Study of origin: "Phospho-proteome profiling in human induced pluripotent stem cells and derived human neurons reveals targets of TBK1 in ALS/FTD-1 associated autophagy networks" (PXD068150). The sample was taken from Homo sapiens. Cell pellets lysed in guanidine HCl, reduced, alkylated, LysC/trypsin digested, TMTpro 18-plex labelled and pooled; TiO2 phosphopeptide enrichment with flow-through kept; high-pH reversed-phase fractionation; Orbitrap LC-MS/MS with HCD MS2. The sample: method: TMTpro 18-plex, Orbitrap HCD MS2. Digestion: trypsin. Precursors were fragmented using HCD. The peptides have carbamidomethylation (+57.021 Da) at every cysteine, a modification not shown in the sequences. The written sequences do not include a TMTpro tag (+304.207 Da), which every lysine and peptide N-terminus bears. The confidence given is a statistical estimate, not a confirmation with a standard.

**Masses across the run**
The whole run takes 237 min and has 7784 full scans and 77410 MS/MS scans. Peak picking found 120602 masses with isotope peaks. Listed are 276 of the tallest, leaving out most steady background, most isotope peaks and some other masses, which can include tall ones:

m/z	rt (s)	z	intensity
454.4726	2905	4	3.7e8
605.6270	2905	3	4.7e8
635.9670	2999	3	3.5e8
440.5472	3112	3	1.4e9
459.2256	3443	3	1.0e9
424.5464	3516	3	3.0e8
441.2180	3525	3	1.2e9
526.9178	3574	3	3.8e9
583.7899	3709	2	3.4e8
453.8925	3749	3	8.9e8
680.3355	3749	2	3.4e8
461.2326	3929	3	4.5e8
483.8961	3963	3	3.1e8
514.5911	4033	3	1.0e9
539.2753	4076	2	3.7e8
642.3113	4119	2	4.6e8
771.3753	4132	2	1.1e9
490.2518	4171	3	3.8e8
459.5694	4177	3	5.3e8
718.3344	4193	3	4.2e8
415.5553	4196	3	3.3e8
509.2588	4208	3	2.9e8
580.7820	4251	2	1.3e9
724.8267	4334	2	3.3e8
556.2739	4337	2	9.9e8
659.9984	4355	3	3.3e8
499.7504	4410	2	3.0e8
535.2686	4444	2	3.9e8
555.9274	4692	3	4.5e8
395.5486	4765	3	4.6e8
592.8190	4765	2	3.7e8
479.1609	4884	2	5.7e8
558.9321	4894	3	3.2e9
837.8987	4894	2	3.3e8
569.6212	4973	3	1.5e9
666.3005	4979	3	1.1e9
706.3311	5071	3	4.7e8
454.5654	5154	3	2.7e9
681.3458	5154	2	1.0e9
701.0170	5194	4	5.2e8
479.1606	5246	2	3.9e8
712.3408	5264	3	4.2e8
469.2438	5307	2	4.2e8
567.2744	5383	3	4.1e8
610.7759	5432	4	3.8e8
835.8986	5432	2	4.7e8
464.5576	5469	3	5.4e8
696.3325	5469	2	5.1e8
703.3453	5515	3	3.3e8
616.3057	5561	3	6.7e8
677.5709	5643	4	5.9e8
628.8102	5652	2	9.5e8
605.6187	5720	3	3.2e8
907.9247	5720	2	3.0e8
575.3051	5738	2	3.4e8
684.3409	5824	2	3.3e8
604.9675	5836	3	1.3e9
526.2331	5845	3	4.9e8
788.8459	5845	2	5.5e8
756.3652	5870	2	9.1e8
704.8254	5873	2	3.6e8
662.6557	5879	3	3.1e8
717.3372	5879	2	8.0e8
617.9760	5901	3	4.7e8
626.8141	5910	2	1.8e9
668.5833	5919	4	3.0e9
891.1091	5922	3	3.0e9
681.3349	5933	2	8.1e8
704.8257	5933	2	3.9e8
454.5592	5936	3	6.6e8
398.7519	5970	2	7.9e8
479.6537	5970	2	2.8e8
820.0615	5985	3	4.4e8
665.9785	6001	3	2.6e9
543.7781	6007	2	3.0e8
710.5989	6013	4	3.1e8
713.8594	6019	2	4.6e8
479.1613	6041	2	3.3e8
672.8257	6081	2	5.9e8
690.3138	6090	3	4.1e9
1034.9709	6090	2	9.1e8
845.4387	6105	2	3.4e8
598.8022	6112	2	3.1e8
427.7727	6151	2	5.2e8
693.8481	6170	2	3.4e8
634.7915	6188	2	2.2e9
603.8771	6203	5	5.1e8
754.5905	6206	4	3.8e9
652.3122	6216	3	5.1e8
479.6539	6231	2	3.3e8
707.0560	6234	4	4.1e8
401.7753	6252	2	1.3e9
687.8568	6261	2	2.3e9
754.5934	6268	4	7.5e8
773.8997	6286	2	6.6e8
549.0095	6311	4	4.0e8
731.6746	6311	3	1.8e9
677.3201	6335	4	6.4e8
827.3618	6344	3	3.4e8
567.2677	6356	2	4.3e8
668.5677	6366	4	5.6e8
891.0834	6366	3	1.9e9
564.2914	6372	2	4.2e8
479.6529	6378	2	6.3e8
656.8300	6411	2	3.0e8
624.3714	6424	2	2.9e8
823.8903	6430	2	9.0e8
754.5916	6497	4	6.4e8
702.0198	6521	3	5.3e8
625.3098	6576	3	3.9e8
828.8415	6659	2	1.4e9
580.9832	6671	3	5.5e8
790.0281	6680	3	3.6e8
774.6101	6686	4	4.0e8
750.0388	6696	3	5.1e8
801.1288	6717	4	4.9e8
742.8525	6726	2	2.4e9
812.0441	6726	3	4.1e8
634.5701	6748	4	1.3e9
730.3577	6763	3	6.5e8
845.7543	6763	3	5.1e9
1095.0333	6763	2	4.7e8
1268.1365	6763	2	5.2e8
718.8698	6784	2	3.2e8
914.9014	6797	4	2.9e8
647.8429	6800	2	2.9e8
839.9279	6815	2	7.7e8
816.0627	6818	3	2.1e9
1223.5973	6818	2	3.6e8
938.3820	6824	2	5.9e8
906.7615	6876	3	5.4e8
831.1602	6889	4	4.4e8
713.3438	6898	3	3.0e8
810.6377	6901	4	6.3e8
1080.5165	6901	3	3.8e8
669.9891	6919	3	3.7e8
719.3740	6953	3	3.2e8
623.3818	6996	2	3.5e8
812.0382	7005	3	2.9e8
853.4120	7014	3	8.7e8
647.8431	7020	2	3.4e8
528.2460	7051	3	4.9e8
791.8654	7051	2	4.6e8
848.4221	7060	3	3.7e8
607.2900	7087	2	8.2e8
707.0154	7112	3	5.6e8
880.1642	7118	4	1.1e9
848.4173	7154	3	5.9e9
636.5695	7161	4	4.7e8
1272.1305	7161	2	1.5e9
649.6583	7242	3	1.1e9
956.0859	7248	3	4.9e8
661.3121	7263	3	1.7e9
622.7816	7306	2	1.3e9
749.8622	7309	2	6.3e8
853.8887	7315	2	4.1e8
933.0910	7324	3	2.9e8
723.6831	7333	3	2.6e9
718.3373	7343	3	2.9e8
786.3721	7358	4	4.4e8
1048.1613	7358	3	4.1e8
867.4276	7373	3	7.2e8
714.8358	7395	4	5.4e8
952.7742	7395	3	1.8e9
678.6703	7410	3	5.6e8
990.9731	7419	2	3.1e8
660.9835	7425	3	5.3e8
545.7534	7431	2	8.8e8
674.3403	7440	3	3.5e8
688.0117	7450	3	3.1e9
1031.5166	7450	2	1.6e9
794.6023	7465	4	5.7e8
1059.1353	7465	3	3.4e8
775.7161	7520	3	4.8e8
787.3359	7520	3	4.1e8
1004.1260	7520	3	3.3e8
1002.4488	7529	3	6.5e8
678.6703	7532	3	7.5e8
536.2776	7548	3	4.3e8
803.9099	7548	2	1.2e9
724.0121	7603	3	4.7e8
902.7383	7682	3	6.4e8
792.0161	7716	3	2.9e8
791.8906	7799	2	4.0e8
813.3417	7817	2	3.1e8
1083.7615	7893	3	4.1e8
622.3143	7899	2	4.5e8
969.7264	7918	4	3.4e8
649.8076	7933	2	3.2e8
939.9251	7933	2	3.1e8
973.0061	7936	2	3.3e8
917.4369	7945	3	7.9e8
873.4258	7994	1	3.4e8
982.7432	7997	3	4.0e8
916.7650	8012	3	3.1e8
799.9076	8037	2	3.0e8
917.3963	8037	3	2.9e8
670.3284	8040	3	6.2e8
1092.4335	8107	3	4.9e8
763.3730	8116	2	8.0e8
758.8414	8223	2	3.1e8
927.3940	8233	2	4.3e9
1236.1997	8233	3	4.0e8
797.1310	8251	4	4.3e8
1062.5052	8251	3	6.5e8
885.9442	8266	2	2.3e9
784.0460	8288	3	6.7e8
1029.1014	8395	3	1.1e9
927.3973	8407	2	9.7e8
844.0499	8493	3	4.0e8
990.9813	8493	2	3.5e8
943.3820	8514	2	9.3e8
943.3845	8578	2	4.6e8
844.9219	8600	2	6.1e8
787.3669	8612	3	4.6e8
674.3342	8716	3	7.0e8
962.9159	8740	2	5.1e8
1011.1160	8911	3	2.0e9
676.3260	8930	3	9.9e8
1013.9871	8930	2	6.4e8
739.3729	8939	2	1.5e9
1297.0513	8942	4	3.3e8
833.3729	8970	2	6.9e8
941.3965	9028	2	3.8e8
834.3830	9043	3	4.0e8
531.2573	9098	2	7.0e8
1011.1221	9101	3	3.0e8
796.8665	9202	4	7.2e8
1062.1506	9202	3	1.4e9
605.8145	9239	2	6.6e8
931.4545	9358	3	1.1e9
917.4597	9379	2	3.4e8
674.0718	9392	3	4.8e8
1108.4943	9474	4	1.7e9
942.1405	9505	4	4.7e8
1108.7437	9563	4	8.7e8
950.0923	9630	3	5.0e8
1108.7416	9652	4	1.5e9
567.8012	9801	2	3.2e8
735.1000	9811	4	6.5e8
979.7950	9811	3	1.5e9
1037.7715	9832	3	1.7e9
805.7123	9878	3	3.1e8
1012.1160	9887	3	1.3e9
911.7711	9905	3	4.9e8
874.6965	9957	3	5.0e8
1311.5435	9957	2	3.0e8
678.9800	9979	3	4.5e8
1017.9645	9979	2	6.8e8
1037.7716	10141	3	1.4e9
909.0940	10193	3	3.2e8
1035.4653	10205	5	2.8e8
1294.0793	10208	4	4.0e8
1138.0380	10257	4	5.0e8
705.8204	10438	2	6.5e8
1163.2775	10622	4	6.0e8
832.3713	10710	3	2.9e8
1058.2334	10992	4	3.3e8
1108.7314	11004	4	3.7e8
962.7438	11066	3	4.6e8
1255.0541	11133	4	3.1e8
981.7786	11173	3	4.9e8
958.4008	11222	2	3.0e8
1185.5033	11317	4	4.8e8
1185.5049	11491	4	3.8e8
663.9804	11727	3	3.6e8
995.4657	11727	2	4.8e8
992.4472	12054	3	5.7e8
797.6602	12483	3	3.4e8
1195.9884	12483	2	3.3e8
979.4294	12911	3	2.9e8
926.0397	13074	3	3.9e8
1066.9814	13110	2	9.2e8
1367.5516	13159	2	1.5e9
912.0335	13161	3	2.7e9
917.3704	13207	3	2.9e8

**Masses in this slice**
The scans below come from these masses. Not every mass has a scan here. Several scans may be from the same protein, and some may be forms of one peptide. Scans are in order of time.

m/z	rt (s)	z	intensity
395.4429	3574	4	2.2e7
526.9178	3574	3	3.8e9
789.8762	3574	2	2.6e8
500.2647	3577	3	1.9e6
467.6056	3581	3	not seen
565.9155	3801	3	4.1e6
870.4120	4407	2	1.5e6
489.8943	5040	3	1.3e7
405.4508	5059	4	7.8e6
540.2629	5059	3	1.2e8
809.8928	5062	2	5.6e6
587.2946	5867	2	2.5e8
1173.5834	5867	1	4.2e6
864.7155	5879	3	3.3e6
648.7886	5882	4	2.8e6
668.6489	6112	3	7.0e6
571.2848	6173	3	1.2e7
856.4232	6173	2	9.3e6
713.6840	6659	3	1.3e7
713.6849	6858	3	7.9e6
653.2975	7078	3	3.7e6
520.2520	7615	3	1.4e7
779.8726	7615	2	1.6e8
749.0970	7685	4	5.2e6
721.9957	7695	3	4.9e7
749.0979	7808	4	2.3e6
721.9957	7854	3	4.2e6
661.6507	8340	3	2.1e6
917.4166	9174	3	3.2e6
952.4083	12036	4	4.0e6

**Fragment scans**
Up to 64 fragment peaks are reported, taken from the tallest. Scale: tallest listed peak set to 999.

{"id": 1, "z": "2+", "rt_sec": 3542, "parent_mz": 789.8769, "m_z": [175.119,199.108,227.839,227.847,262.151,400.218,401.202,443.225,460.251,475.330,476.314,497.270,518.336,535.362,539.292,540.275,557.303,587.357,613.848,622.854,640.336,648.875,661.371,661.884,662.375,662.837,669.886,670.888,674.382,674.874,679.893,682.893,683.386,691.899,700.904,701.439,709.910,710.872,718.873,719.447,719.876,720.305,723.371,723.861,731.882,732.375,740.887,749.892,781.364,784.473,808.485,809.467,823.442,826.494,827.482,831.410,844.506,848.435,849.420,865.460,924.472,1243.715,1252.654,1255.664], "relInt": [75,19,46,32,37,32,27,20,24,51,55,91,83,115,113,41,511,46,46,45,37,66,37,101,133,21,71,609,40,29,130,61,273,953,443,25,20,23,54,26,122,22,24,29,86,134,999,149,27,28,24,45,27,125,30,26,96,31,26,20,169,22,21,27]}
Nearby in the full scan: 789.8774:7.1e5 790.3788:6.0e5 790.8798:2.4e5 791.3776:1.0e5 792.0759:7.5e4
Peaks accounted for:
* 740.89 = prec-H3PO4^2
* 557.30 = y5
* 924.47 = b5-H3PO4
* 539.29 = y5-H2O
* 518.34 = b2
* 175.12 = y1
* 587.36 = b3-H3PO4
* 540.28 = y5-NH3
* 640.34 = y6-H3PO4
* 262.15 = y2
* 781.36 = prec-NH3^2
* 460.25 = y4
* 720.31 = y6-H2O
* 443.23 = y4-NH3
Best hit: GRS[Phospho]RT[Phospho]PPTSR
Confidence: firm, 99%
Close rivals: none
Protein: Serine/arginine repetitive matrix protein 2 (SRRM2, Q9UQ35)

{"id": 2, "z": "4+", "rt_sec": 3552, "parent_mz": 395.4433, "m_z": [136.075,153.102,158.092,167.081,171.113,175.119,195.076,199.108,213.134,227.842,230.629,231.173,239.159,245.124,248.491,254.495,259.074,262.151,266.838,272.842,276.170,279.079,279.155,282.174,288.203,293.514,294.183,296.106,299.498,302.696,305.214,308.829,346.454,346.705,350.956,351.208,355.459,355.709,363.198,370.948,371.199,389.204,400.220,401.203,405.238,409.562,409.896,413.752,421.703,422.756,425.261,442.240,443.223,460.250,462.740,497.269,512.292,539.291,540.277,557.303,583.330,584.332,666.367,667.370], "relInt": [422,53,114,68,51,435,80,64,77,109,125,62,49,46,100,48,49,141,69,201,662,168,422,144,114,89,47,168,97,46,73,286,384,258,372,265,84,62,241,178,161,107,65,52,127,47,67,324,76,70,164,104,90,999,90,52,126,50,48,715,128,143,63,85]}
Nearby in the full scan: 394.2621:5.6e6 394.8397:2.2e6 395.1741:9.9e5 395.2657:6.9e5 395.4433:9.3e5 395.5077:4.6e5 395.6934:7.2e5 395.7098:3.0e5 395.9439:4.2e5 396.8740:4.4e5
Same neutral mass as scan 1, in a different charge state and at about the same time. The peaks in common include scan 1's y1, y2, y4 and y5.
Peaks accounted for:
* 460.25 = y4
* 557.30 = y5
* 175.12 = y1
* 279.16 = y5^2
* 363.20 = y3
* 370.95 = prec-H3PO4^4
* 371.20 = prec-H3PO4^4+i
* 262.15 = y2
* 230.63 = y4^2
* 158.09 = y1-NH3
* 442.24 = y4-H2O
* 443.22 = y4-NH3
* 462.74 = b5-H3PO4^2
* 305.21 = cleaved tag
* 539.29 = y5-H2O
* 540.28 = y5-NH3
* 294.18 = b3-H3PO4^2
* 245.12 = y2-NH3
Best hit: GRS[Phospho]RT[Phospho]PPTSR
Confidence: firm, 99%
Close rivals: none
Protein: Serine/arginine repetitive matrix protein 2 (SRRM2, Q9UQ35)

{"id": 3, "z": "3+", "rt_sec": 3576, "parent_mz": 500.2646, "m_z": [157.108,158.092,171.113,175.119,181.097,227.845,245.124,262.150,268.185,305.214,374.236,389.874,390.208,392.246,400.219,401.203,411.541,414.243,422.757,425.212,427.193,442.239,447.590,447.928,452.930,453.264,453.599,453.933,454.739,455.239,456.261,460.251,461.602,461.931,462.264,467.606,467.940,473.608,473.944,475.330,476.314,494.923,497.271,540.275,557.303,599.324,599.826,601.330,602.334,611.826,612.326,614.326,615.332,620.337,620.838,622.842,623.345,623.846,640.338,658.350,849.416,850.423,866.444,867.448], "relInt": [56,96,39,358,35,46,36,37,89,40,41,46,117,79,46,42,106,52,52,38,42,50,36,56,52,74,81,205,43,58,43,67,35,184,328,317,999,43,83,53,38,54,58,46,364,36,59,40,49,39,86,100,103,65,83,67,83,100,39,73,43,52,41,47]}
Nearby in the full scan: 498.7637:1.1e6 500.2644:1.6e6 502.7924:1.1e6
Relative to scan 1, the neutral mass is about 79.97 Da lighter. The peaks in common include that scan's y1, y2, y4 and y5.
Peaks accounted for:
* 557.30 = y5
* 175.12 = y1
* 467.61 = prec-H3PO4^3
* 158.09 = y1-NH3
* 658.35 = y6
* 460.25 = y4
* 157.11 = y1-H2O
* 422.76 = b5-H3PO4^2
* 442.24 = y4-H2O
* 540.28 = y5-NH3
* 305.21 = cleaved tag
* 640.34 = y6-H2O
* 262.15 = y2
* 245.12 = y2-NH3
Best hit: GRS[Phospho]RTPPTSR
Confidence: fair, 70%
Close rivals: GRSRT[Phospho]PPTSR [speculative, 30%]
The fragments leave the site open.
Protein: Serine/arginine repetitive matrix protein 2 (SRRM2, Q9UQ35)

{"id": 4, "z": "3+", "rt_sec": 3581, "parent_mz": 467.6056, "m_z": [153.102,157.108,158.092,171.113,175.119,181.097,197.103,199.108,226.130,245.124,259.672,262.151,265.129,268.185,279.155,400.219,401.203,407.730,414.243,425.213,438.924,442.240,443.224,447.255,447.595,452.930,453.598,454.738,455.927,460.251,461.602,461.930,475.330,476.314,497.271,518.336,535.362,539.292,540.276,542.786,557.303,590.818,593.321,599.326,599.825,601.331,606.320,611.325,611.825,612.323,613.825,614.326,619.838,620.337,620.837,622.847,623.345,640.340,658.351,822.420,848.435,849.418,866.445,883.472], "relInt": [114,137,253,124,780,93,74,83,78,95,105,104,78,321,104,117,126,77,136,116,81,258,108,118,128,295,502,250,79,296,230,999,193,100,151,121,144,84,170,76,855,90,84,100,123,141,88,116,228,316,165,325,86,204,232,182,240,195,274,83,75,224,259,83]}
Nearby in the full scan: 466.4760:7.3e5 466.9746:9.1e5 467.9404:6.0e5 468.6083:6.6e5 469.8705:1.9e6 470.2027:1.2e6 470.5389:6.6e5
Relative to scan 1, this peptide measures about 177.94 Da lighter. Recurring here: that scan's b2, y1, y2, y4 and y5.
Peaks accounted for:
* 461.93 = prec-NH3^3
* 557.30 = y5
* 175.12 = y1
* 460.25 = y4
* 658.35 = y6
* 866.45 = y8-NH3
* 442.24 = y8^2
* 158.09 = y1-NH3
* 461.60 = prec-H2O^3
* 640.34 = y6-H2O
* 540.28 = y5-NH3
* 157.11 = y1-H2O
* 414.24 = b5-NH3^2
* 171.11 = int TP-CO
* 518.34 = b2
* 443.22 = y4-NH3
* 259.67 = b2^2
* 262.15 = y2
* 279.16 = y5^2
* 245.12 = y2-NH3
* 181.10 = int TP-H2O
* 539.29 = y5-H2O
* 883.47 = y8
* 199.11 = int TP
* 226.13 = int RS[Dehydrated]
* 407.73 = y7^2
Best hit: GRS[Dehydrated]RTPPTSR
Confidence: fair, 80%
Close rivals: GRSRT[Dehydrated]PPTSR [speculative, 5%]
The fragments leave the site open.
Protein: Serine/arginine repetitive matrix protein 2 (SRRM2, Q9UQ35)

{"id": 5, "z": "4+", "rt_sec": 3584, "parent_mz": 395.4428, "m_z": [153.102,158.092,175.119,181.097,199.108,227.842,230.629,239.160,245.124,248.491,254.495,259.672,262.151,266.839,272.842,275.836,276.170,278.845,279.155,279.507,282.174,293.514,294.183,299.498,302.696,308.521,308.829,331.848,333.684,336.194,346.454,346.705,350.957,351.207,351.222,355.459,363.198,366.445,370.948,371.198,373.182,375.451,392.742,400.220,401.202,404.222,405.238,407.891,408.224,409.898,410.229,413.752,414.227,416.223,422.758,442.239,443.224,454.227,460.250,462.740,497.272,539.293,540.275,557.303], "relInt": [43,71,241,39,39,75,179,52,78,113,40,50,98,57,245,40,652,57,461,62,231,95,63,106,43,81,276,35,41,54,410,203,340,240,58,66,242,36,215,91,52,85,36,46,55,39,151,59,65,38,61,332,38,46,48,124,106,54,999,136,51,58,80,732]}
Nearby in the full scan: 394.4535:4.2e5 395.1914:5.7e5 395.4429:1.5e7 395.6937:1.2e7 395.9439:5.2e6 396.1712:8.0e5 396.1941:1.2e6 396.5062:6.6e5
The same precursor as scan 2. Shared peaks include scan 2's y1, y2, y3, y4, y4^2, y5 and y5^2.
Peaks accounted for:
* 460.25 = y4
* 557.30 = y5
* 279.16 = y5^2
* 363.20 = y3
* 175.12 = y1
* 370.95 = prec-H3PO4^4
* 230.63 = y4^2
* 462.74 = b5-H3PO4^2
* 442.24 = y4-H2O
* 443.22 = y4-NH3
* 262.15 = y2
* 371.20 = prec-H3PO4^4+i
* 540.28 = y5-NH3
* 245.12 = y2-NH3
* 158.09 = y1-NH3
* 294.18 = b3-H3PO4^2
* 539.29 = y5-H2O
* 259.67 = b2^2
* 199.11 = int PT
* 181.10 = int PT-H2O
Best hit: GRS[Phospho]RT[Phospho]PPTSR
Confidence: firm, 99%
Close rivals: none
Protein: Serine/arginine repetitive matrix protein 2 (SRRM2, Q9UQ35)

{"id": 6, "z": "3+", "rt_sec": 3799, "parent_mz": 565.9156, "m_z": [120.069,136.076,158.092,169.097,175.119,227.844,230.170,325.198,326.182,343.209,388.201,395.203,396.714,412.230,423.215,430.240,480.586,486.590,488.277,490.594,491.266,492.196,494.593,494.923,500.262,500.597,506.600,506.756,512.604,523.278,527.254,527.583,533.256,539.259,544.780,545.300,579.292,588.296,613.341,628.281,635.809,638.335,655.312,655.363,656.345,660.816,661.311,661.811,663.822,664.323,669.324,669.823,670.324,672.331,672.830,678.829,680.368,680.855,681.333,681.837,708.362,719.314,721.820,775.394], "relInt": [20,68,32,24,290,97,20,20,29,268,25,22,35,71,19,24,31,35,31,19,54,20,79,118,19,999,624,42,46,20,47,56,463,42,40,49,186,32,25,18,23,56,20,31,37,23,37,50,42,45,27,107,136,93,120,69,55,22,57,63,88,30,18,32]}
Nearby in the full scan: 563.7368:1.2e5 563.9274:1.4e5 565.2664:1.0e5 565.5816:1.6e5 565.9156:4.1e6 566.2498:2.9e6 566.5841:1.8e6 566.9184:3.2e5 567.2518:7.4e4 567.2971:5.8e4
Peaks accounted for:
* 533.26 = prec-H3PO4^3
* 175.12 = y1
* 343.21 = y3
* 708.36 = b5-H3PO4
* 412.23 = y4-H3PO4
* 136.08 = Imm-Y
* 545.30 = b4-H3PO4
* 506.76 = y9-H3PO4^2
* 544.78 = b8-H3PO4^2
* 396.71 = y7-H3PO4^2
* 158.09 = y1-NH3
* 488.28 = b3-H3PO4
* 655.36 = y6-H3PO4
* 326.18 = y3-NH3
* 325.20 = y3-H2O
* 492.20 = y4-H2O
* 423.22 = b6-H3PO4^2
* 628.28 = b9-H3PO4^2
Best hit: GGS[Phospho]GYHSRS[Phospho]PAR
Confidence: firm, 98%
Close rivals: none
Protein: Serine/arginine repetitive matrix protein 2 (SRRM2, Q9UQ35)

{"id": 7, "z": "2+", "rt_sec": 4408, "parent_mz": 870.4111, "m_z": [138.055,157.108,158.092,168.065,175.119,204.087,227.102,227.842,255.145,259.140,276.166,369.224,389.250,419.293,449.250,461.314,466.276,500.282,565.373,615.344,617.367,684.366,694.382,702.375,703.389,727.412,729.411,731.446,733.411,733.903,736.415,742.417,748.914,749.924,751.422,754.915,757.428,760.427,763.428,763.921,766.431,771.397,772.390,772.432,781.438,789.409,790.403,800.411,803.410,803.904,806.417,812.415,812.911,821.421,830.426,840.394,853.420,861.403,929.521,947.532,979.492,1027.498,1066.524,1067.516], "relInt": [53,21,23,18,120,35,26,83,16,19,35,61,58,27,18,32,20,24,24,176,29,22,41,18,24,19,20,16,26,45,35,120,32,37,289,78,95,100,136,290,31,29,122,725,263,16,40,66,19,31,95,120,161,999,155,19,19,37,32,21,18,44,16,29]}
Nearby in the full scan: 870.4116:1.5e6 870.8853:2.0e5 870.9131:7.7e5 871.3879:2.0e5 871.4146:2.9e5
Peaks accounted for:
* 821.42 = prec-H3PO4^2
* 615.34 = y5
* 175.12 = y1
* 389.25 = y3
* 1027.50 = b6-H3PO4
* 861.40 = prec-H2O^2
* 276.17 = y2
* 461.31 = b1
* 617.37 = b3-H3PO4
* 771.40 = y7-H3PO4
* 500.28 = y4-H2O
* 158.09 = y1-NH3
* 684.37 = y6-H3PO4
* 157.11 = y1-H2O
* 259.14 = y2-NH3
Best hit: RS[Phospho]SRSS[Phospho]PELTR
Confidence: speculative, 25%
Close rivals: RSS[Phospho]RSS[Phospho]PELTR [speculative, 25%]; RS[Phospho]SRS[Phospho]SPELTR [speculative, 20%]; RSS[Phospho]RS[Phospho]SPELTR [speculative, 15%]
The fragments leave the site open.
Protein: Serine/arginine repetitive matrix protein 2 (SRRM2, Q9UQ35)

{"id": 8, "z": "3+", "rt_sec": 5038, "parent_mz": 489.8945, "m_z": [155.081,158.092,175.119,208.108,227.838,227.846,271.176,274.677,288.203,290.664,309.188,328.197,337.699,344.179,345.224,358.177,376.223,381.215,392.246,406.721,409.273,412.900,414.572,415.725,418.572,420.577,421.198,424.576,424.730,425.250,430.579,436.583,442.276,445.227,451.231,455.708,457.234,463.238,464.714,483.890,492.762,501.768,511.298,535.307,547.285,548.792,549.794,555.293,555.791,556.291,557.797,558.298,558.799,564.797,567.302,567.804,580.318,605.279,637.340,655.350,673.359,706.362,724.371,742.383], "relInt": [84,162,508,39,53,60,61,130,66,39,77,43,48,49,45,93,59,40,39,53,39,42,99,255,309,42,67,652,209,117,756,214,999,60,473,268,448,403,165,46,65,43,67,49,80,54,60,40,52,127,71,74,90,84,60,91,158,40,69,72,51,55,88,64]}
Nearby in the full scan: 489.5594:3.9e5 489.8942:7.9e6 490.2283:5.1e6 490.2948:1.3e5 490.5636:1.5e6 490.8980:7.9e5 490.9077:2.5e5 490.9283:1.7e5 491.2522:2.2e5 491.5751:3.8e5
Peaks accounted for:
* 442.28 = y4
* 175.12 = y1
* 457.23 = prec-H3PO4^3
* 464.71 = b6-H3PO4^2
* 158.09 = y1-NH3
* 274.68 = b2^2
* 425.25 = y4-NH3
* 358.18 = b3^2
* 309.19 = b3-H3PO4^2
* 655.35 = y7-H3PO4
* 421.20 = b5-H2O^2
* 511.30 = y5-H3PO4
* 288.20 = y2
* 271.18 = y2-NH3
* 337.70 = b4-H3PO4^2
* 483.89 = prec-H2O^3
* 345.22 = y3
* 328.20 = y3-NH3
* 381.22 = b5-H3PO4^2
* 392.25 = b1
Best hit: SRS[Phospho]GSS[Phospho]PGLR
Confidence: fair, 80%
Close rivals: S[Phospho]RSGSS[Phospho]PGLR [speculative, 15%]
The fragments leave the site open.
Protein: Serine/arginine repetitive matrix protein 2 (SRRM2, Q9UQ35)

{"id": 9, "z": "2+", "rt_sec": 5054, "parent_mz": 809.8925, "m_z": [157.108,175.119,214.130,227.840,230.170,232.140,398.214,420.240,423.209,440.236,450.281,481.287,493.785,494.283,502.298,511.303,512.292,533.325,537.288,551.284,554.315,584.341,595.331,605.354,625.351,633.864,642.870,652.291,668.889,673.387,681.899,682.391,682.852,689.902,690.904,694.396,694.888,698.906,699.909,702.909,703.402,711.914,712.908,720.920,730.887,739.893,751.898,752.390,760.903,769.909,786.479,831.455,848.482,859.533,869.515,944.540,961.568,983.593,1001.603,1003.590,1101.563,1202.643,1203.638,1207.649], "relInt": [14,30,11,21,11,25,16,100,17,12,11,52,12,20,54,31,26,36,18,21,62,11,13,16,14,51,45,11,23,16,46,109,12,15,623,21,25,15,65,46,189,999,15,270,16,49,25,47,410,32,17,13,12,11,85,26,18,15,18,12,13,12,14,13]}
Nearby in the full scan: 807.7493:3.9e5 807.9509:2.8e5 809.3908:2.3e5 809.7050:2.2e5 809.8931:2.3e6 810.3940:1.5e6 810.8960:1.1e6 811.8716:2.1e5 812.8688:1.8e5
Peaks accounted for:
* 760.90 = prec-H3PO4^2
* 420.24 = b1
* 869.52 = b5-H3PO4
* 554.32 = y5-H3PO4
* 533.33 = b2
* 175.12 = y1
* 232.14 = y2
* 551.28 = y9-H3PO4^2
* 786.48 = b4
* 157.11 = y1-H2O
* 1101.56 = y9-H3PO4
* 214.13 = y2-H2O
* 652.29 = y5
Best hit: DIPRT[Phospho]PS[Phospho]RGR
Confidence: good, 85%
Close rivals: something else [speculative, 15%]
Protein: Serine/arginine repetitive matrix protein 2 (SRRM2, Q9UQ35)

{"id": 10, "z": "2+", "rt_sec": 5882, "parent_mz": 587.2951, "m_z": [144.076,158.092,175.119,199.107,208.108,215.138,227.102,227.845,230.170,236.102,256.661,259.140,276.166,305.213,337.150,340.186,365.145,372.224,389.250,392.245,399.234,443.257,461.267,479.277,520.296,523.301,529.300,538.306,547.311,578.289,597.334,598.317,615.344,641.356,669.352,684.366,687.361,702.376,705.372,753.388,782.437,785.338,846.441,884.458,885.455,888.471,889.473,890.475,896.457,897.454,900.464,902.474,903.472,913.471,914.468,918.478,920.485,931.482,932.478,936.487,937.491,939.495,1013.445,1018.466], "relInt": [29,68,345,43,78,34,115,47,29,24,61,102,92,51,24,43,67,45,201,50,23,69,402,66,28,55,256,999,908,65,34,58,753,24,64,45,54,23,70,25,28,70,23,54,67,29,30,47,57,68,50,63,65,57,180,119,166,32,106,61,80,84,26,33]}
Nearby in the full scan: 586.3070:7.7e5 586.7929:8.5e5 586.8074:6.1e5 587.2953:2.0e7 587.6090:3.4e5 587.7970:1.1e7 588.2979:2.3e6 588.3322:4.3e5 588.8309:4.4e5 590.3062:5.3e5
Peaks accounted for:
* 538.31 = prec-H3PO4^2
* 615.34 = y5
* 461.27 = b2-H3PO4
* 175.12 = y1
* 389.25 = y3
* 227.10 = int PE
* 259.14 = y2-NH3
* 276.17 = y2
* 785.34 = b4
* 158.09 = y1-NH3
* 578.29 = prec-H2O^2
* 598.32 = y5-NH3
* 687.36 = b4-H3PO4
* 305.21 = cleaved tag
* 392.25 = b1
* 684.37 = y6-H3PO4
* 372.22 = y3-NH3
* 199.11 = int PE-CO
* 340.19 = int PEL
* 597.33 = y5-H2O
* 215.14 = int LT
Best hit: SS[Phospho]PELTR
Confidence: firm, 98%
Close rivals: none
Protein: Serine/arginine repetitive matrix protein 2 (SRRM2, Q9UQ35)

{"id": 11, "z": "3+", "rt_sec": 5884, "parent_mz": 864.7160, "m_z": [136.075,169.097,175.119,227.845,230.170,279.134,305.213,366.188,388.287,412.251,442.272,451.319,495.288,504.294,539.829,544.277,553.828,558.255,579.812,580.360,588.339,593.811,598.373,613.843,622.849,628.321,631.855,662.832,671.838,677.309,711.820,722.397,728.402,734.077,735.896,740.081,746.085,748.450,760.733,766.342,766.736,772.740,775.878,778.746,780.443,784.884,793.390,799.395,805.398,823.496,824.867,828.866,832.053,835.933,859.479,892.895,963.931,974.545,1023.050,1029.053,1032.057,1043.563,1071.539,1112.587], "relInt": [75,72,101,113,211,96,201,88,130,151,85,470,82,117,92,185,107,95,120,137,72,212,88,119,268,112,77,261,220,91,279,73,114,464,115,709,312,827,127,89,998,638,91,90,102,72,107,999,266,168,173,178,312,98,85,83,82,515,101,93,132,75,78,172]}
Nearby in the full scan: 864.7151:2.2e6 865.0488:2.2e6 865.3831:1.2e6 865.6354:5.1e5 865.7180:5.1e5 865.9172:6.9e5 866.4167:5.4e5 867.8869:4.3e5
Peaks accounted for:
* 748.45 = y4
* 974.55 = y6
* 451.32 = y1
* 832.05 = prec-H3PO4^3
* 593.81 = b7-H3PO4^2
* 305.21 = cleaved tag
* 544.28 = b6-H3PO4^2
* 823.50 = b4-H3PO4
* 412.25 = b4-H3PO4^2
* 580.36 = y2
* 677.31 = b8-H3PO4^2
* 598.37 = b2
* 442.27 = b1
* 859.48 = y5-H2O
* 1043.56 = y7-H3PO4
Best hit: HRRS[Phospho]PS[Phospho]VS[Phospho]S[Phospho]PEPAEK
Confidence: firm, 98%
Close rivals: none
Protein: Serine/arginine repetitive matrix protein 2 (SRRM2, Q9UQ35)

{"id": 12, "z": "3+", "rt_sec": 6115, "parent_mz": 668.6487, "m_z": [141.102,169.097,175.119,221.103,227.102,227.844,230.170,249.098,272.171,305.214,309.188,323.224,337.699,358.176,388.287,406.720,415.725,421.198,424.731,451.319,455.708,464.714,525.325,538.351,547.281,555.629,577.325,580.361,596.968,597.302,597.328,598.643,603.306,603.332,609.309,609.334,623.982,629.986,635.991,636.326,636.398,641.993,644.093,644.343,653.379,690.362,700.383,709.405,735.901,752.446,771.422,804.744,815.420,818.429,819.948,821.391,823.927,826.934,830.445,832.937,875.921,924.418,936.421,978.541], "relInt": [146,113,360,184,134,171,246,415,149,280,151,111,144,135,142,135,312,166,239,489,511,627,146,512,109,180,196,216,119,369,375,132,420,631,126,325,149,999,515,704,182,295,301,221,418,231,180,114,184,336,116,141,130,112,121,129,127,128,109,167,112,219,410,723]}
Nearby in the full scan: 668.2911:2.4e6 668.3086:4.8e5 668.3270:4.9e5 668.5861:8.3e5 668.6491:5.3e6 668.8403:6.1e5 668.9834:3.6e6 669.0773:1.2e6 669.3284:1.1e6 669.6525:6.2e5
Peaks accounted for:
* 978.54 = y6
* 636.33 = prec-H3PO4^3+i
* 464.71 = b6-H3PO4^2
* 635.99 = prec-H3PO4^3
* 538.35 = y2
* 451.32 = y1
* 653.38 = y3
* 752.45 = y4
* 305.21 = cleaved tag
* 421.20 = b5-H3PO4^2
* 309.19 = b3-H3PO4^2
* 337.70 = b4-H3PO4^2
* 358.18 = b3^2
Best hit: SRS[Phospho]GS[Phospho]SPEVDSK
Confidence: speculative, 35%
Close rivals: S[Phospho]RSGS[Phospho]SPEVDSK [speculative, 25%]; SRS[Phospho]GSS[Phospho]PEVDSK [speculative, 20%]; S[Phospho]RSGSS[Phospho]PEVDSK [speculative, 15%]
The fragments leave the site open.
Protein: Serine/arginine repetitive matrix protein 2 (SRRM2, Q9UQ35)

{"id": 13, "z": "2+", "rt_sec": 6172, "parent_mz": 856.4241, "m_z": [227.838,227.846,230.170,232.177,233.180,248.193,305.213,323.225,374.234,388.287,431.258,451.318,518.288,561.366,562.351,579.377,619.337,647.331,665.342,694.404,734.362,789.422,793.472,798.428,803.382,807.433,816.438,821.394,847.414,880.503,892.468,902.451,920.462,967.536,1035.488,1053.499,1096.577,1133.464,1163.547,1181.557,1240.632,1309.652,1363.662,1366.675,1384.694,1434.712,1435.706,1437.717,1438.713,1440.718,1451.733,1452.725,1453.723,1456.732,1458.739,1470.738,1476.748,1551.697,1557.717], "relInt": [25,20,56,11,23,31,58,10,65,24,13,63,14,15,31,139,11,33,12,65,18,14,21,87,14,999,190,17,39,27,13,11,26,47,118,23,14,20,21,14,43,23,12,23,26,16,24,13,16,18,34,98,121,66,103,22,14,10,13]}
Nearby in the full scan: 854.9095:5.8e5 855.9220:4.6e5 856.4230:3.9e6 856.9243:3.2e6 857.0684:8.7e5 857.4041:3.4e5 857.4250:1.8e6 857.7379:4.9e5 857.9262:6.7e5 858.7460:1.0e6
Peaks accounted for:
* 807.43 = prec-H3PO4^2
* 579.38 = y2
* 1035.49 = b8-H3PO4
* 694.40 = y3
* 451.32 = y1
* 305.21 = cleaved tag
* 967.54 = y6
* 1240.63 = y9
* 847.41 = prec-H2O^2
* 647.33 = b4-H3PO4
* 562.35 = y2-NH3
* 880.50 = y5
* 920.46 = b7-H3PO4
* 1163.55 = b9-H3PO4
* 793.47 = y4
* 1133.46 = b8
* 734.36 = b5-H3PO4
* 821.39 = b6-H3PO4
* 561.37 = y2-H2O
* 1096.58 = y7
* 518.29 = b3-H3PO4
* 431.26 = b2-H3PO4
Best hit: S[Phospho]GSESSVDQK
Confidence: firm, 99%
Close rivals: none
Protein: Serine/arginine repetitive matrix protein 2 (SRRM2, Q9UQ35)

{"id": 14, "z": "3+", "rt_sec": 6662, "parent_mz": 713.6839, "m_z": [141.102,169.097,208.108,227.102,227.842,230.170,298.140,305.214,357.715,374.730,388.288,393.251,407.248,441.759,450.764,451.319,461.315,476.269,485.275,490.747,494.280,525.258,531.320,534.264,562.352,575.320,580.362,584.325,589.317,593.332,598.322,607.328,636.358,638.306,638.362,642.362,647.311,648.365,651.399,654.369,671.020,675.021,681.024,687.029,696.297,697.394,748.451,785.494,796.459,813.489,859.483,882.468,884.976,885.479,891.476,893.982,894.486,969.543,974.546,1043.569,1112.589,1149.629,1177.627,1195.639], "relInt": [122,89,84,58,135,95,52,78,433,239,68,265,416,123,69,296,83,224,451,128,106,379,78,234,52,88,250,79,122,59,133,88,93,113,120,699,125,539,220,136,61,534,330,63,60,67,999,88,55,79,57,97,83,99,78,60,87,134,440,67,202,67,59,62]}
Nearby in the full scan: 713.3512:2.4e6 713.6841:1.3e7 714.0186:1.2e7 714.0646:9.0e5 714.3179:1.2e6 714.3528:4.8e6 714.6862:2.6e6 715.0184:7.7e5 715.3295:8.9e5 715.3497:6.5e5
Compared with scan 11, this peptide measures about 453.10 Da lighter. The peaks in common include scan 11's y1, y2, y4 and y6.
Peaks accounted for:
* 748.45 = y4
* 974.55 = y6
* 357.72 = b4-H3PO4^2
* 407.25 = b5-H3PO4^2
* 681.02 = prec-H3PO4^3
* 451.32 = y1
* 580.36 = y2
* 374.73 = y4^2
* 534.26 = b7-H3PO4^2
* 651.40 = y3
* 490.75 = b6-H2O^2
* 647.31 = b9-H3PO4^2
* 141.10 = int PA-CO
* 169.10 = int PA
* 461.32 = b1
* 813.49 = b5-H3PO4
* 531.32 = b2-NH3
* 305.21 = cleaved tag
* 450.76 = b6-H3PO4^2
* 1043.57 = y7-H3PO4
* 696.30 = b9^2
* 227.10 = int PE
* 859.48 = y5-H2O
* 562.35 = y2-H2O
* 298.14 = int EPA
Best hit: RSPS[Phospho]VSS[Phospho]PEPAEK
Confidence: fair, 75%
Close rivals: RSPS[Phospho]VS[Phospho]SPEPAEK [speculative, 20%]
The fragments leave the site open.
Protein: Serine/arginine repetitive matrix protein 2 (SRRM2, Q9UQ35)

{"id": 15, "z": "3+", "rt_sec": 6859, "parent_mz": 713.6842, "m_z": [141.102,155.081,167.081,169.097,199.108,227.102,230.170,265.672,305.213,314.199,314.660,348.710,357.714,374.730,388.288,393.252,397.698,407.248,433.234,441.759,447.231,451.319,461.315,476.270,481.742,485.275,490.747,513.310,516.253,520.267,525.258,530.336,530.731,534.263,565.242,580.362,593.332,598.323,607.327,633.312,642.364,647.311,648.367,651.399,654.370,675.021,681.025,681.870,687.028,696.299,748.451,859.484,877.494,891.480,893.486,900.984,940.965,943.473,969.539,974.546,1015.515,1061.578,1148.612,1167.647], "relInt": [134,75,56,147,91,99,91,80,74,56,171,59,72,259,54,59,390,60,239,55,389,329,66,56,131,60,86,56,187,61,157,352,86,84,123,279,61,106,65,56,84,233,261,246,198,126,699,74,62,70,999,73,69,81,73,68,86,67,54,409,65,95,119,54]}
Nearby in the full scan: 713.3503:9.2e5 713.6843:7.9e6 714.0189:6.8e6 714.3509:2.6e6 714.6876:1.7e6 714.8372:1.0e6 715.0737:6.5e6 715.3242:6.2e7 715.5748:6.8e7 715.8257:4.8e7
Against scan 11, the neutral mass is about 453.10 Da lighter. The peaks in common include that scan's y1, y2, y4 and y6.
Peaks accounted for:
* 748.45 = y4
* 681.03 = prec-H3PO4^3
* 974.55 = y6
* 397.70 = b4-H3PO4^2
* 447.23 = b5-H3PO4^2
* 530.34 = b2-H3PO4
* 451.32 = y1
* 580.36 = y2
* 374.73 = y4^2
* 651.40 = y3
* 647.31 = b9-H3PO4^2
* 314.66 = b2^2
* 169.10 = int PA
* 141.10 = int PA-CO
* 1148.61 = y8
* 227.10 = int PE
* 1061.58 = y7
* 199.11 = int PE-CO
* 490.75 = b6-H3PO4^2
* 530.73 = b6-H2O^2
* 534.26 = b7-H3PO4^2
* 265.67 = b2-H3PO4^2
* 305.21 = cleaved tag
* 859.48 = y5-H2O
* 696.30 = b9^2
* 877.49 = y5
* 461.32 = b1
* 314.20 = b3-H3PO4^2
Best hit: RS[Phospho]PS[Phospho]VSSPEPAEK
Confidence: good, 95%
Close rivals: none
Protein: Serine/arginine repetitive matrix protein 2 (SRRM2, Q9UQ35)

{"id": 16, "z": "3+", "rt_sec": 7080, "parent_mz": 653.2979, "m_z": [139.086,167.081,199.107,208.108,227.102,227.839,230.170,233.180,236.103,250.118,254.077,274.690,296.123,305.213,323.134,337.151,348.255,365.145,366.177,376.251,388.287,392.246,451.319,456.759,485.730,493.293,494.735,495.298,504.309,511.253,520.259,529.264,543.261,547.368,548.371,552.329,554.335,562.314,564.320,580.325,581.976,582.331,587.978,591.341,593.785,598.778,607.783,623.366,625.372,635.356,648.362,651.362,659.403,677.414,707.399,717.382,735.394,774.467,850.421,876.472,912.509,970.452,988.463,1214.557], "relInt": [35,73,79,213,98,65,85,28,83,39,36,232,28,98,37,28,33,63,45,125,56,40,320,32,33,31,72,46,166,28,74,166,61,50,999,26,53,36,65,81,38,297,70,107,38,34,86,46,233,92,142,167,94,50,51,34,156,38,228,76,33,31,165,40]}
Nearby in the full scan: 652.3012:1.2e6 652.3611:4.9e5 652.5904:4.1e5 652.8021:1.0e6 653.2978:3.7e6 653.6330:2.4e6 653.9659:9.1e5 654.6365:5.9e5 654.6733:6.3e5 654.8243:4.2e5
Peaks accounted for:
* 548.37 = y2
* 451.32 = y1
* 274.69 = y2^2
* 850.42 = b6
* 504.31 = b2
* 735.39 = b5
* 648.36 = b4
* 376.25 = b1
* 591.34 = b3
* 227.10 = int PE
* 305.21 = cleaved tag
* 659.40 = y3-H2O
* 199.11 = int PE-CO
* 707.40 = a5
* 677.41 = y3
* 774.47 = y4
* 717.38 = b5-H2O
* 348.26 = a1
Best hit: AQSGSDS[Phospho]S[Phospho]PEPK
Confidence: firm, 99%
Close rivals: none
Protein: Serine/arginine repetitive matrix protein 2 (SRRM2, Q9UQ35)

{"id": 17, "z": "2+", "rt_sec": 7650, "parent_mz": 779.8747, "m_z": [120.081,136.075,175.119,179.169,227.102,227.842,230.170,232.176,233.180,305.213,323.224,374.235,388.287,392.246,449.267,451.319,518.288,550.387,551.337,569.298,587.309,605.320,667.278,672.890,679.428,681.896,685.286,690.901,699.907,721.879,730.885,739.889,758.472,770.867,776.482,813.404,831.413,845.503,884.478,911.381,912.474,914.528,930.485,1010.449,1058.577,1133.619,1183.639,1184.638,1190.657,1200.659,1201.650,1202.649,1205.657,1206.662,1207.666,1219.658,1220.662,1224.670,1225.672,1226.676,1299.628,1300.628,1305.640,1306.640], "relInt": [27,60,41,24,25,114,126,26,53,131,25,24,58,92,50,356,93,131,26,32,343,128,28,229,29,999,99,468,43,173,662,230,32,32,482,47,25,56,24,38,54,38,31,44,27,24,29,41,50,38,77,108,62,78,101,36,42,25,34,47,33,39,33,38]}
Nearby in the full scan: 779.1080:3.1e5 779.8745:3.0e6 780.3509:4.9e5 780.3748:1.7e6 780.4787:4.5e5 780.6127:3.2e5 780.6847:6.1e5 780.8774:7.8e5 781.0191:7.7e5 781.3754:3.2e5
Peaks accounted for:
* 730.89 = prec-H3PO4^2
* 776.48 = y4
* 451.32 = y1
* 305.21 = cleaved tag
* 550.39 = y2
* 685.29 = b4-H3PO4
* 518.29 = b3-H3PO4
* 392.25 = b1
* 845.50 = y5-H3PO4
* 449.27 = b2
* 1010.45 = b7-H3PO4
* 911.38 = b6-H3PO4
* 770.87 = prec-H2O^2
* 758.47 = y4-H2O
* 679.43 = y3
Best hit: SGS[Phospho]S[Phospho]PEVK
Confidence: firm, 99%
Close rivals: none
Protein: Serine/arginine repetitive matrix protein 2 (SRRM2, Q9UQ35)

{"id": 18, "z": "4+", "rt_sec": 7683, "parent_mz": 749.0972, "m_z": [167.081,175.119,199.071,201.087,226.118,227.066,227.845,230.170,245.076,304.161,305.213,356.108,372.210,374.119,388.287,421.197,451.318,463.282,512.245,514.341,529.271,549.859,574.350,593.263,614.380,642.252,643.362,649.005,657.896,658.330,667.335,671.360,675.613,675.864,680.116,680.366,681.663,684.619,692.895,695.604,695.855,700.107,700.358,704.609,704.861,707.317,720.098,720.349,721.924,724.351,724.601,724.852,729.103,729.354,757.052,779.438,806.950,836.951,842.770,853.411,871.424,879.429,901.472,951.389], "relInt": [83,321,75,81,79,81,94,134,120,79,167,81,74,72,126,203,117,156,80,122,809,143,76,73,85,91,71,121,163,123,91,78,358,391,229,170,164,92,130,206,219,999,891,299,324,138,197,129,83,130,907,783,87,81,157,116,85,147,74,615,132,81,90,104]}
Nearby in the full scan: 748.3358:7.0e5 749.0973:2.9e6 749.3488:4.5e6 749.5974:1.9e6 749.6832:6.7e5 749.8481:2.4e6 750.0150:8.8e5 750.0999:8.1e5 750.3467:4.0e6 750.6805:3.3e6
Peaks accounted for:
* 724.60 = prec-H3PO4^4
* 529.27 = y4
* 724.85 = prec-H3PO4^4+i
* 853.41 = y8-H3PO4
* 175.12 = y1
* 421.20 = b5-H3PO4^2
* 305.21 = cleaved tag
* 681.66 = b12^3
* 707.32 = b10-H3PO4^2
* 692.90 = y10-H3PO4^2
* 951.39 = y8
* 642.25 = b8^2
* 806.95 = y12-H3PO4^2
* 512.25 = y4-NH3
* 304.16 = y2
* 593.26 = b8-H3PO4^2
* 643.36 = y9-H3PO4^2
Best hit: S[Phospho]RSGS[Phospho]SQELDVKPSAS[Phospho]PQER
Confidence: speculative, 35%
Close rivals: S[Phospho]RS[Phospho]GSSQELDVKPSAS[Phospho]PQER [speculative, 20%]; SRS[Phospho]GS[Phospho]SQELDVKPSAS[Phospho]PQER [speculative, 15%]; S[Phospho]RSGS[Phospho]SQELDVKPS[Phospho]ASPQER [speculative, 5%]; something else [speculative, 25%]
The fragments leave the site open.
Protein: Serine/arginine repetitive matrix protein 2 (SRRM2, Q9UQ35), if the peptide is right

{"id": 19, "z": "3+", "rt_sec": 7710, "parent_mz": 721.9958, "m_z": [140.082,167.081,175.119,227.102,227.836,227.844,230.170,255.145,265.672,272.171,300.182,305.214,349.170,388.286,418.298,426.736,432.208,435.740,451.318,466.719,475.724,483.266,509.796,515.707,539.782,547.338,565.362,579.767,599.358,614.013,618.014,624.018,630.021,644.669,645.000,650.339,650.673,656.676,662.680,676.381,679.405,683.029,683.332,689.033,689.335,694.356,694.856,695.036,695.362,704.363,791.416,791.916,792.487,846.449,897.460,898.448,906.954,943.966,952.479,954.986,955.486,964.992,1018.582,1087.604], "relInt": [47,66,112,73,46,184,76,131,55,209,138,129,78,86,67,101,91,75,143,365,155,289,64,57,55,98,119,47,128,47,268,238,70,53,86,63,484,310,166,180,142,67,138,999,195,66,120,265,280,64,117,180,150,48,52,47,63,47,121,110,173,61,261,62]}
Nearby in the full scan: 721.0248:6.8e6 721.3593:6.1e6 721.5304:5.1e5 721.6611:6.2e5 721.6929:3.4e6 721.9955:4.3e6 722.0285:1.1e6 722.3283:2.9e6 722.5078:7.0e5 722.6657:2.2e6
Peaks accounted for:
* 1018.58 = y6
* 689.34 = prec-H3PO4^3
* 792.49 = y4
* 451.32 = y1
* 679.41 = y3
* 305.21 = cleaved tag
* 565.36 = y2
* 349.17 = b3-H3PO4^2
* 509.80 = y6^2
* 1087.60 = y7-H3PO4
* 265.67 = b2-H3PO4^2
Best hit: S[Phospho]RS[Phospho]PSS[Phospho]PELNNK
Confidence: fair, 80%
Close rivals: something else [speculative, 20%]
Protein: Serine/arginine repetitive matrix protein 2 (SRRM2, Q9UQ35), if the peptide is right

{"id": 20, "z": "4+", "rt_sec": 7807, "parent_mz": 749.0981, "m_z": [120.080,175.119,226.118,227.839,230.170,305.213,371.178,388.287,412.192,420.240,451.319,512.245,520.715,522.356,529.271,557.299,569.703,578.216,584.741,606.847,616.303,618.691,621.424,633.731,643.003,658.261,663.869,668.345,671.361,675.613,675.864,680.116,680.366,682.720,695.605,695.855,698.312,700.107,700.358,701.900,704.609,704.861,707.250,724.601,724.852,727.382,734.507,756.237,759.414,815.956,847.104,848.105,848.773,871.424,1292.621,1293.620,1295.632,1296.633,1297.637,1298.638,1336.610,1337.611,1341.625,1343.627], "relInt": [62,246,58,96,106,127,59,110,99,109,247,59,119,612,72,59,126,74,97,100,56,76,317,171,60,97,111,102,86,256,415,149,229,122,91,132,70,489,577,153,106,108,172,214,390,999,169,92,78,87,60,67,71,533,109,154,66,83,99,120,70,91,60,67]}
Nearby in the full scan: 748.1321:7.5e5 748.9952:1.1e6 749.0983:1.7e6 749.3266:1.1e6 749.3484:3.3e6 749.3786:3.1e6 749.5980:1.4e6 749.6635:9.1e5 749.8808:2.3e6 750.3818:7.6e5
Peaks accounted for:
* 871.42 = y8
* 724.85 = prec-H3PO4^4+i
* 175.12 = y1
* 724.60 = prec-H3PO4^4
* 701.90 = y10^2
* 305.21 = cleaved tag
* 815.96 = y12^2
* 759.41 = y11^2
* 529.27 = y4
* 1336.61 = b18-H2O^2
* 698.31 = b3-NH3
* 512.25 = y4-NH3
* 616.30 = y5
Best hit: S[Phospho]RSGS[Phospho]S[Phospho]QELDVKPSASPQER
Confidence: speculative, 30%
Close rivals: S[Phospho]RS[Phospho]GS[Phospho]SQELDVKPSASPQER [speculative, 20%]; S[Phospho]RS[Phospho]GSS[Phospho]QELDVKPSASPQER [speculative, 20%]; SRS[Phospho]GS[Phospho]S[Phospho]QELDVKPSASPQER [speculative, 15%]
The fragments leave the site open.
Protein: Serine/arginine repetitive matrix protein 2 (SRRM2, Q9UQ35)

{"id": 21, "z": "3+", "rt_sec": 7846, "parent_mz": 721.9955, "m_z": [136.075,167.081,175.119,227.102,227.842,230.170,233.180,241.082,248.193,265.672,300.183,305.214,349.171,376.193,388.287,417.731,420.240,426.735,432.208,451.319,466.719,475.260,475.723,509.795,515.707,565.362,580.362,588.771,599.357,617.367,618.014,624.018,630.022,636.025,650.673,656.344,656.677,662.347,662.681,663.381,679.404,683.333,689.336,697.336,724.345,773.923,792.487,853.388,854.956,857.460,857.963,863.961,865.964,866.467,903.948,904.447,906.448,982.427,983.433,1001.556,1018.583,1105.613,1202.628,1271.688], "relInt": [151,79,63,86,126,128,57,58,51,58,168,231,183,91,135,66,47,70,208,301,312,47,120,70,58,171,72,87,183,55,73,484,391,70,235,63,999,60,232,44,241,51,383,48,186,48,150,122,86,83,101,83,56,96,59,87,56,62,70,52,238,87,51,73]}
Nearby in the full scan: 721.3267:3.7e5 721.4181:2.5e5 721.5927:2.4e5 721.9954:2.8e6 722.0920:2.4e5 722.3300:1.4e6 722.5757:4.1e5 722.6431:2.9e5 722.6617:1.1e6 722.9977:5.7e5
Peaks accounted for:
* 689.34 = prec-H3PO4^3
* 451.32 = y1
* 679.40 = y3
* 1018.58 = y6
* 305.21 = cleaved tag
* 349.17 = b3-H3PO4^2
* 565.36 = y2
* 792.49 = y4
* 1105.61 = y7
* 1271.69 = y9-H3PO4
* 509.80 = y6^2
* 265.67 = b2-H3PO4^2
* 1001.56 = y6-NH3
* 697.34 = b3-H3PO4
Best hit: S[Phospho]RS[Phospho]PS[Phospho]SPELNNK
Confidence: tentative, 55%
Close rivals: S[Phospho]RS[Phospho]PSS[Phospho]PELNNK [tentative, 45%]
The fragments leave the site open.
Protein: Serine/arginine repetitive matrix protein 2 (SRRM2, Q9UQ35)

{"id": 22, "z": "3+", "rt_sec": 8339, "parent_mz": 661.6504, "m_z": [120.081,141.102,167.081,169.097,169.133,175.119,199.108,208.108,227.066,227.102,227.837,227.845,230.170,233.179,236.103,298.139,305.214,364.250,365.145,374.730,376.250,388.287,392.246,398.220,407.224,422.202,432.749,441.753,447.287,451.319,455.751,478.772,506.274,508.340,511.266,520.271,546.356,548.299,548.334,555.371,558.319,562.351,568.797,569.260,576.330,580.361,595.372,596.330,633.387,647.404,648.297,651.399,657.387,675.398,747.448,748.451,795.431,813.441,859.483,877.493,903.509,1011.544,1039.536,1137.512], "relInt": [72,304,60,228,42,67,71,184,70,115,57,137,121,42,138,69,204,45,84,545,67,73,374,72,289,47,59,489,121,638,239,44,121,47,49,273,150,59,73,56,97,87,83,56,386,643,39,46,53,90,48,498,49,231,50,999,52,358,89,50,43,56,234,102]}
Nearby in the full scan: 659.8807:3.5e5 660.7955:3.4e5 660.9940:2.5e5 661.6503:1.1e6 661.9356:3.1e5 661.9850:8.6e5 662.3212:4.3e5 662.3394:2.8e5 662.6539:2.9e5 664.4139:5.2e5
Against scan 15, the neutral mass is about 156.10 Da lighter. The peaks in common include scan 15's y1, y2, y3, y4, y4^2 and y5.
Peaks accounted for:
* 748.45 = y4
* 580.36 = y2
* 451.32 = y1
* 374.73 = y4^2
* 651.40 = y3
* 576.33 = b3
* 392.25 = b1
* 141.10 = int PA-CO
* 675.40 = b4
* 169.10 = int PA
* 305.21 = cleaved tag
* 227.10 = int PE
* 1137.51 = b8-H3PO4
* 558.32 = b3-H2O
* 647.40 = a4
* 859.48 = y5-H2O
* 562.35 = y2-H2O
* 548.33 = a3
* 199.11 = int PE-CO
* 298.14 = int EPA
* 633.39 = y3-H2O
* 877.49 = y5
* 657.39 = b4-H2O
* 364.25 = a1
* 478.77 = y6-H2O^2
Best hit: SPSVS[Phospho]S[Phospho]PEPAEK
Confidence: firm, 99%
Close rivals: none
Protein: Serine/arginine repetitive matrix protein 2 (SRRM2, Q9UQ35)

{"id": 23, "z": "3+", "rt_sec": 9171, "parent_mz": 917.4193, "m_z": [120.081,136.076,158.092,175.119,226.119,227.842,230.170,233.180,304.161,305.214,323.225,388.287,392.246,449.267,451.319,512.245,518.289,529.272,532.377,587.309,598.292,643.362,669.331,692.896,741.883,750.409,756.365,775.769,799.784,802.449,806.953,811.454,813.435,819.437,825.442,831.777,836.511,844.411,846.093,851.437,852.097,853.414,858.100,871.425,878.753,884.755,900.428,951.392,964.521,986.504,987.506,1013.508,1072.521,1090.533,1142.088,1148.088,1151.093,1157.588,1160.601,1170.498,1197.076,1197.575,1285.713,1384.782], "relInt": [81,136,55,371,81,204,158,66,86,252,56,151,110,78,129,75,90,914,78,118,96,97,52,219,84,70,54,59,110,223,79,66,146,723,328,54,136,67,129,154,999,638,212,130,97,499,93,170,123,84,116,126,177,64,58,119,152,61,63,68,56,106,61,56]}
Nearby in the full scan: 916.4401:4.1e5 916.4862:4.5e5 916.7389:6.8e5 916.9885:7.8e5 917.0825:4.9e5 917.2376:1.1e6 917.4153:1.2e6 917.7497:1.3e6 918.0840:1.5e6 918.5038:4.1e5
Peaks accounted for:
* 529.27 = y4
* 853.41 = y8-H3PO4
* 884.76 = prec-H3PO4^3
* 175.12 = y1
* 305.21 = cleaved tag
* 692.90 = y10-H3PO4^2
* 951.39 = y8
* 851.44 = b10-H3PO4^2
* 392.25 = b1
* 643.36 = y9-H3PO4^2
* 598.29 = y5-H3PO4
* 900.43 = b10^2
* 518.29 = b3-H3PO4
* 304.16 = y2
* 741.88 = y10^2
* 226.12 = int PQ
* 806.95 = y12-H3PO4^2
* 532.38 = int VK
* 449.27 = b2
* 512.25 = y4-NH3
* 750.41 = y11-H3PO4^2
* 1170.50 = b8-H3PO4
* 1285.71 = y9-H3PO4
* 1384.78 = y10-H3PO4
* 158.09 = y1-NH3
* 756.37 = y7-H3PO4
* 669.33 = y6-H3PO4
Best hit: SGS[Phospho]S[Phospho]QELDVKPSAS[Phospho]PQER
Confidence: firm, 99%
Close rivals: none
Protein: Serine/arginine repetitive matrix protein 2 (SRRM2, Q9UQ35)

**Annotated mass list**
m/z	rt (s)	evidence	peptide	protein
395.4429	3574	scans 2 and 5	GRS[Phospho]RT[Phospho]PPTSR	SRRM2
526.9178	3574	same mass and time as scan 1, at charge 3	GRS[Phospho]RT[Phospho]PPTSR	SRRM2
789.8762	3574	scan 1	GRS[Phospho]RT[Phospho]PPTSR	SRRM2
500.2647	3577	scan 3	GRS[Phospho]RTPPTSR (site uncertain)	SRRM2
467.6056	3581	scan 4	GRS[Dehydrated]RTPPTSR (site uncertain)	SRRM2
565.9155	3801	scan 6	GGS[Phospho]GYHSRS[Phospho]PAR	SRRM2
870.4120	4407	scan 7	RS[Phospho]SRSS[Phospho]PELTR (site uncertain)	SRRM2
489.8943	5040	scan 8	SRS[Phospho]GSS[Phospho]PGLR (site uncertain)	SRRM2
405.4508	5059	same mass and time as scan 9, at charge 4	DIPRT[Phospho]PS[Phospho]RGR	SRRM2
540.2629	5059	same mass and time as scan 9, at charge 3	DIPRT[Phospho]PS[Phospho]RGR	SRRM2
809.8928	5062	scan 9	DIPRT[Phospho]PS[Phospho]RGR	SRRM2
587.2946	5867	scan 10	SS[Phospho]PELTR	SRRM2
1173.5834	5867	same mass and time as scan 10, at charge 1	SS[Phospho]PELTR	SRRM2
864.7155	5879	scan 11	HRRS[Phospho]PS[Phospho]VS[Phospho]S[Phospho]PEPAEK	SRRM2
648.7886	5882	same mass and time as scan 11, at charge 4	HRRS[Phospho]PS[Phospho]VS[Phospho]S[Phospho]PEPAEK	SRRM2
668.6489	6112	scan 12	SRS[Phospho]GS[Phospho]SPEVDSK (site uncertain)	SRRM2
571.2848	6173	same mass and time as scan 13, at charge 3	S[Phospho]GSESSVDQK	SRRM2
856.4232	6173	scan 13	S[Phospho]GSESSVDQK	SRRM2
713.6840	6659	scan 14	RSPS[Phospho]VSS[Phospho]PEPAEK (site uncertain)	SRRM2
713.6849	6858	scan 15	RS[Phospho]PS[Phospho]VSSPEPAEK	SRRM2
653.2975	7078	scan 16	AQSGSDS[Phospho]S[Phospho]PEPK	SRRM2
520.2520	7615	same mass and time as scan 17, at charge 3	SGS[Phospho]S[Phospho]PEVK	SRRM2
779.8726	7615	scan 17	SGS[Phospho]S[Phospho]PEVK	SRRM2
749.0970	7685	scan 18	S[Phospho]RSGS[Phospho]SQELDVKPSAS[Phospho]PQER (only a guess)	SRRM2, if the peptide is right
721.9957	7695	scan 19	S[Phospho]RS[Phospho]PSS[Phospho]PELNNK (uncertain)	SRRM2, if the peptide is right
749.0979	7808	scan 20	S[Phospho]RSGS[Phospho]S[Phospho]QELDVKPSASPQER (site uncertain)	SRRM2
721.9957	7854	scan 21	S[Phospho]RS[Phospho]PS[Phospho]SPELNNK (site uncertain)	SRRM2
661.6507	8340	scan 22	SPSVS[Phospho]S[Phospho]PEPAEK	SRRM2
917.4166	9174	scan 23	SGS[Phospho]S[Phospho]QELDVKPSAS[Phospho]PQER	SRRM2
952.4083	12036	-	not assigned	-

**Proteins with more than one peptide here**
- Scans 1, 2, 3, 4, 5, 6, 7, 8, 9, 10, 11, 12, 13, 14, 15, 16, 17, 20, 21, 22 and 23: 16 peptides of Serine/arginine repetitive matrix protein 2 (SRRM2, Q9UQ35). These scans cover residues 1439-1448, 1468-1477, 1497-1508, 1517-1526, 1537-1556, 1577-1588, 1598-1605, 1614-1625, 1689-1699, 1724-1738, 1816-1827 and 1840-1849 of its 2752 residues. Scans 18 and 19 may belong here too.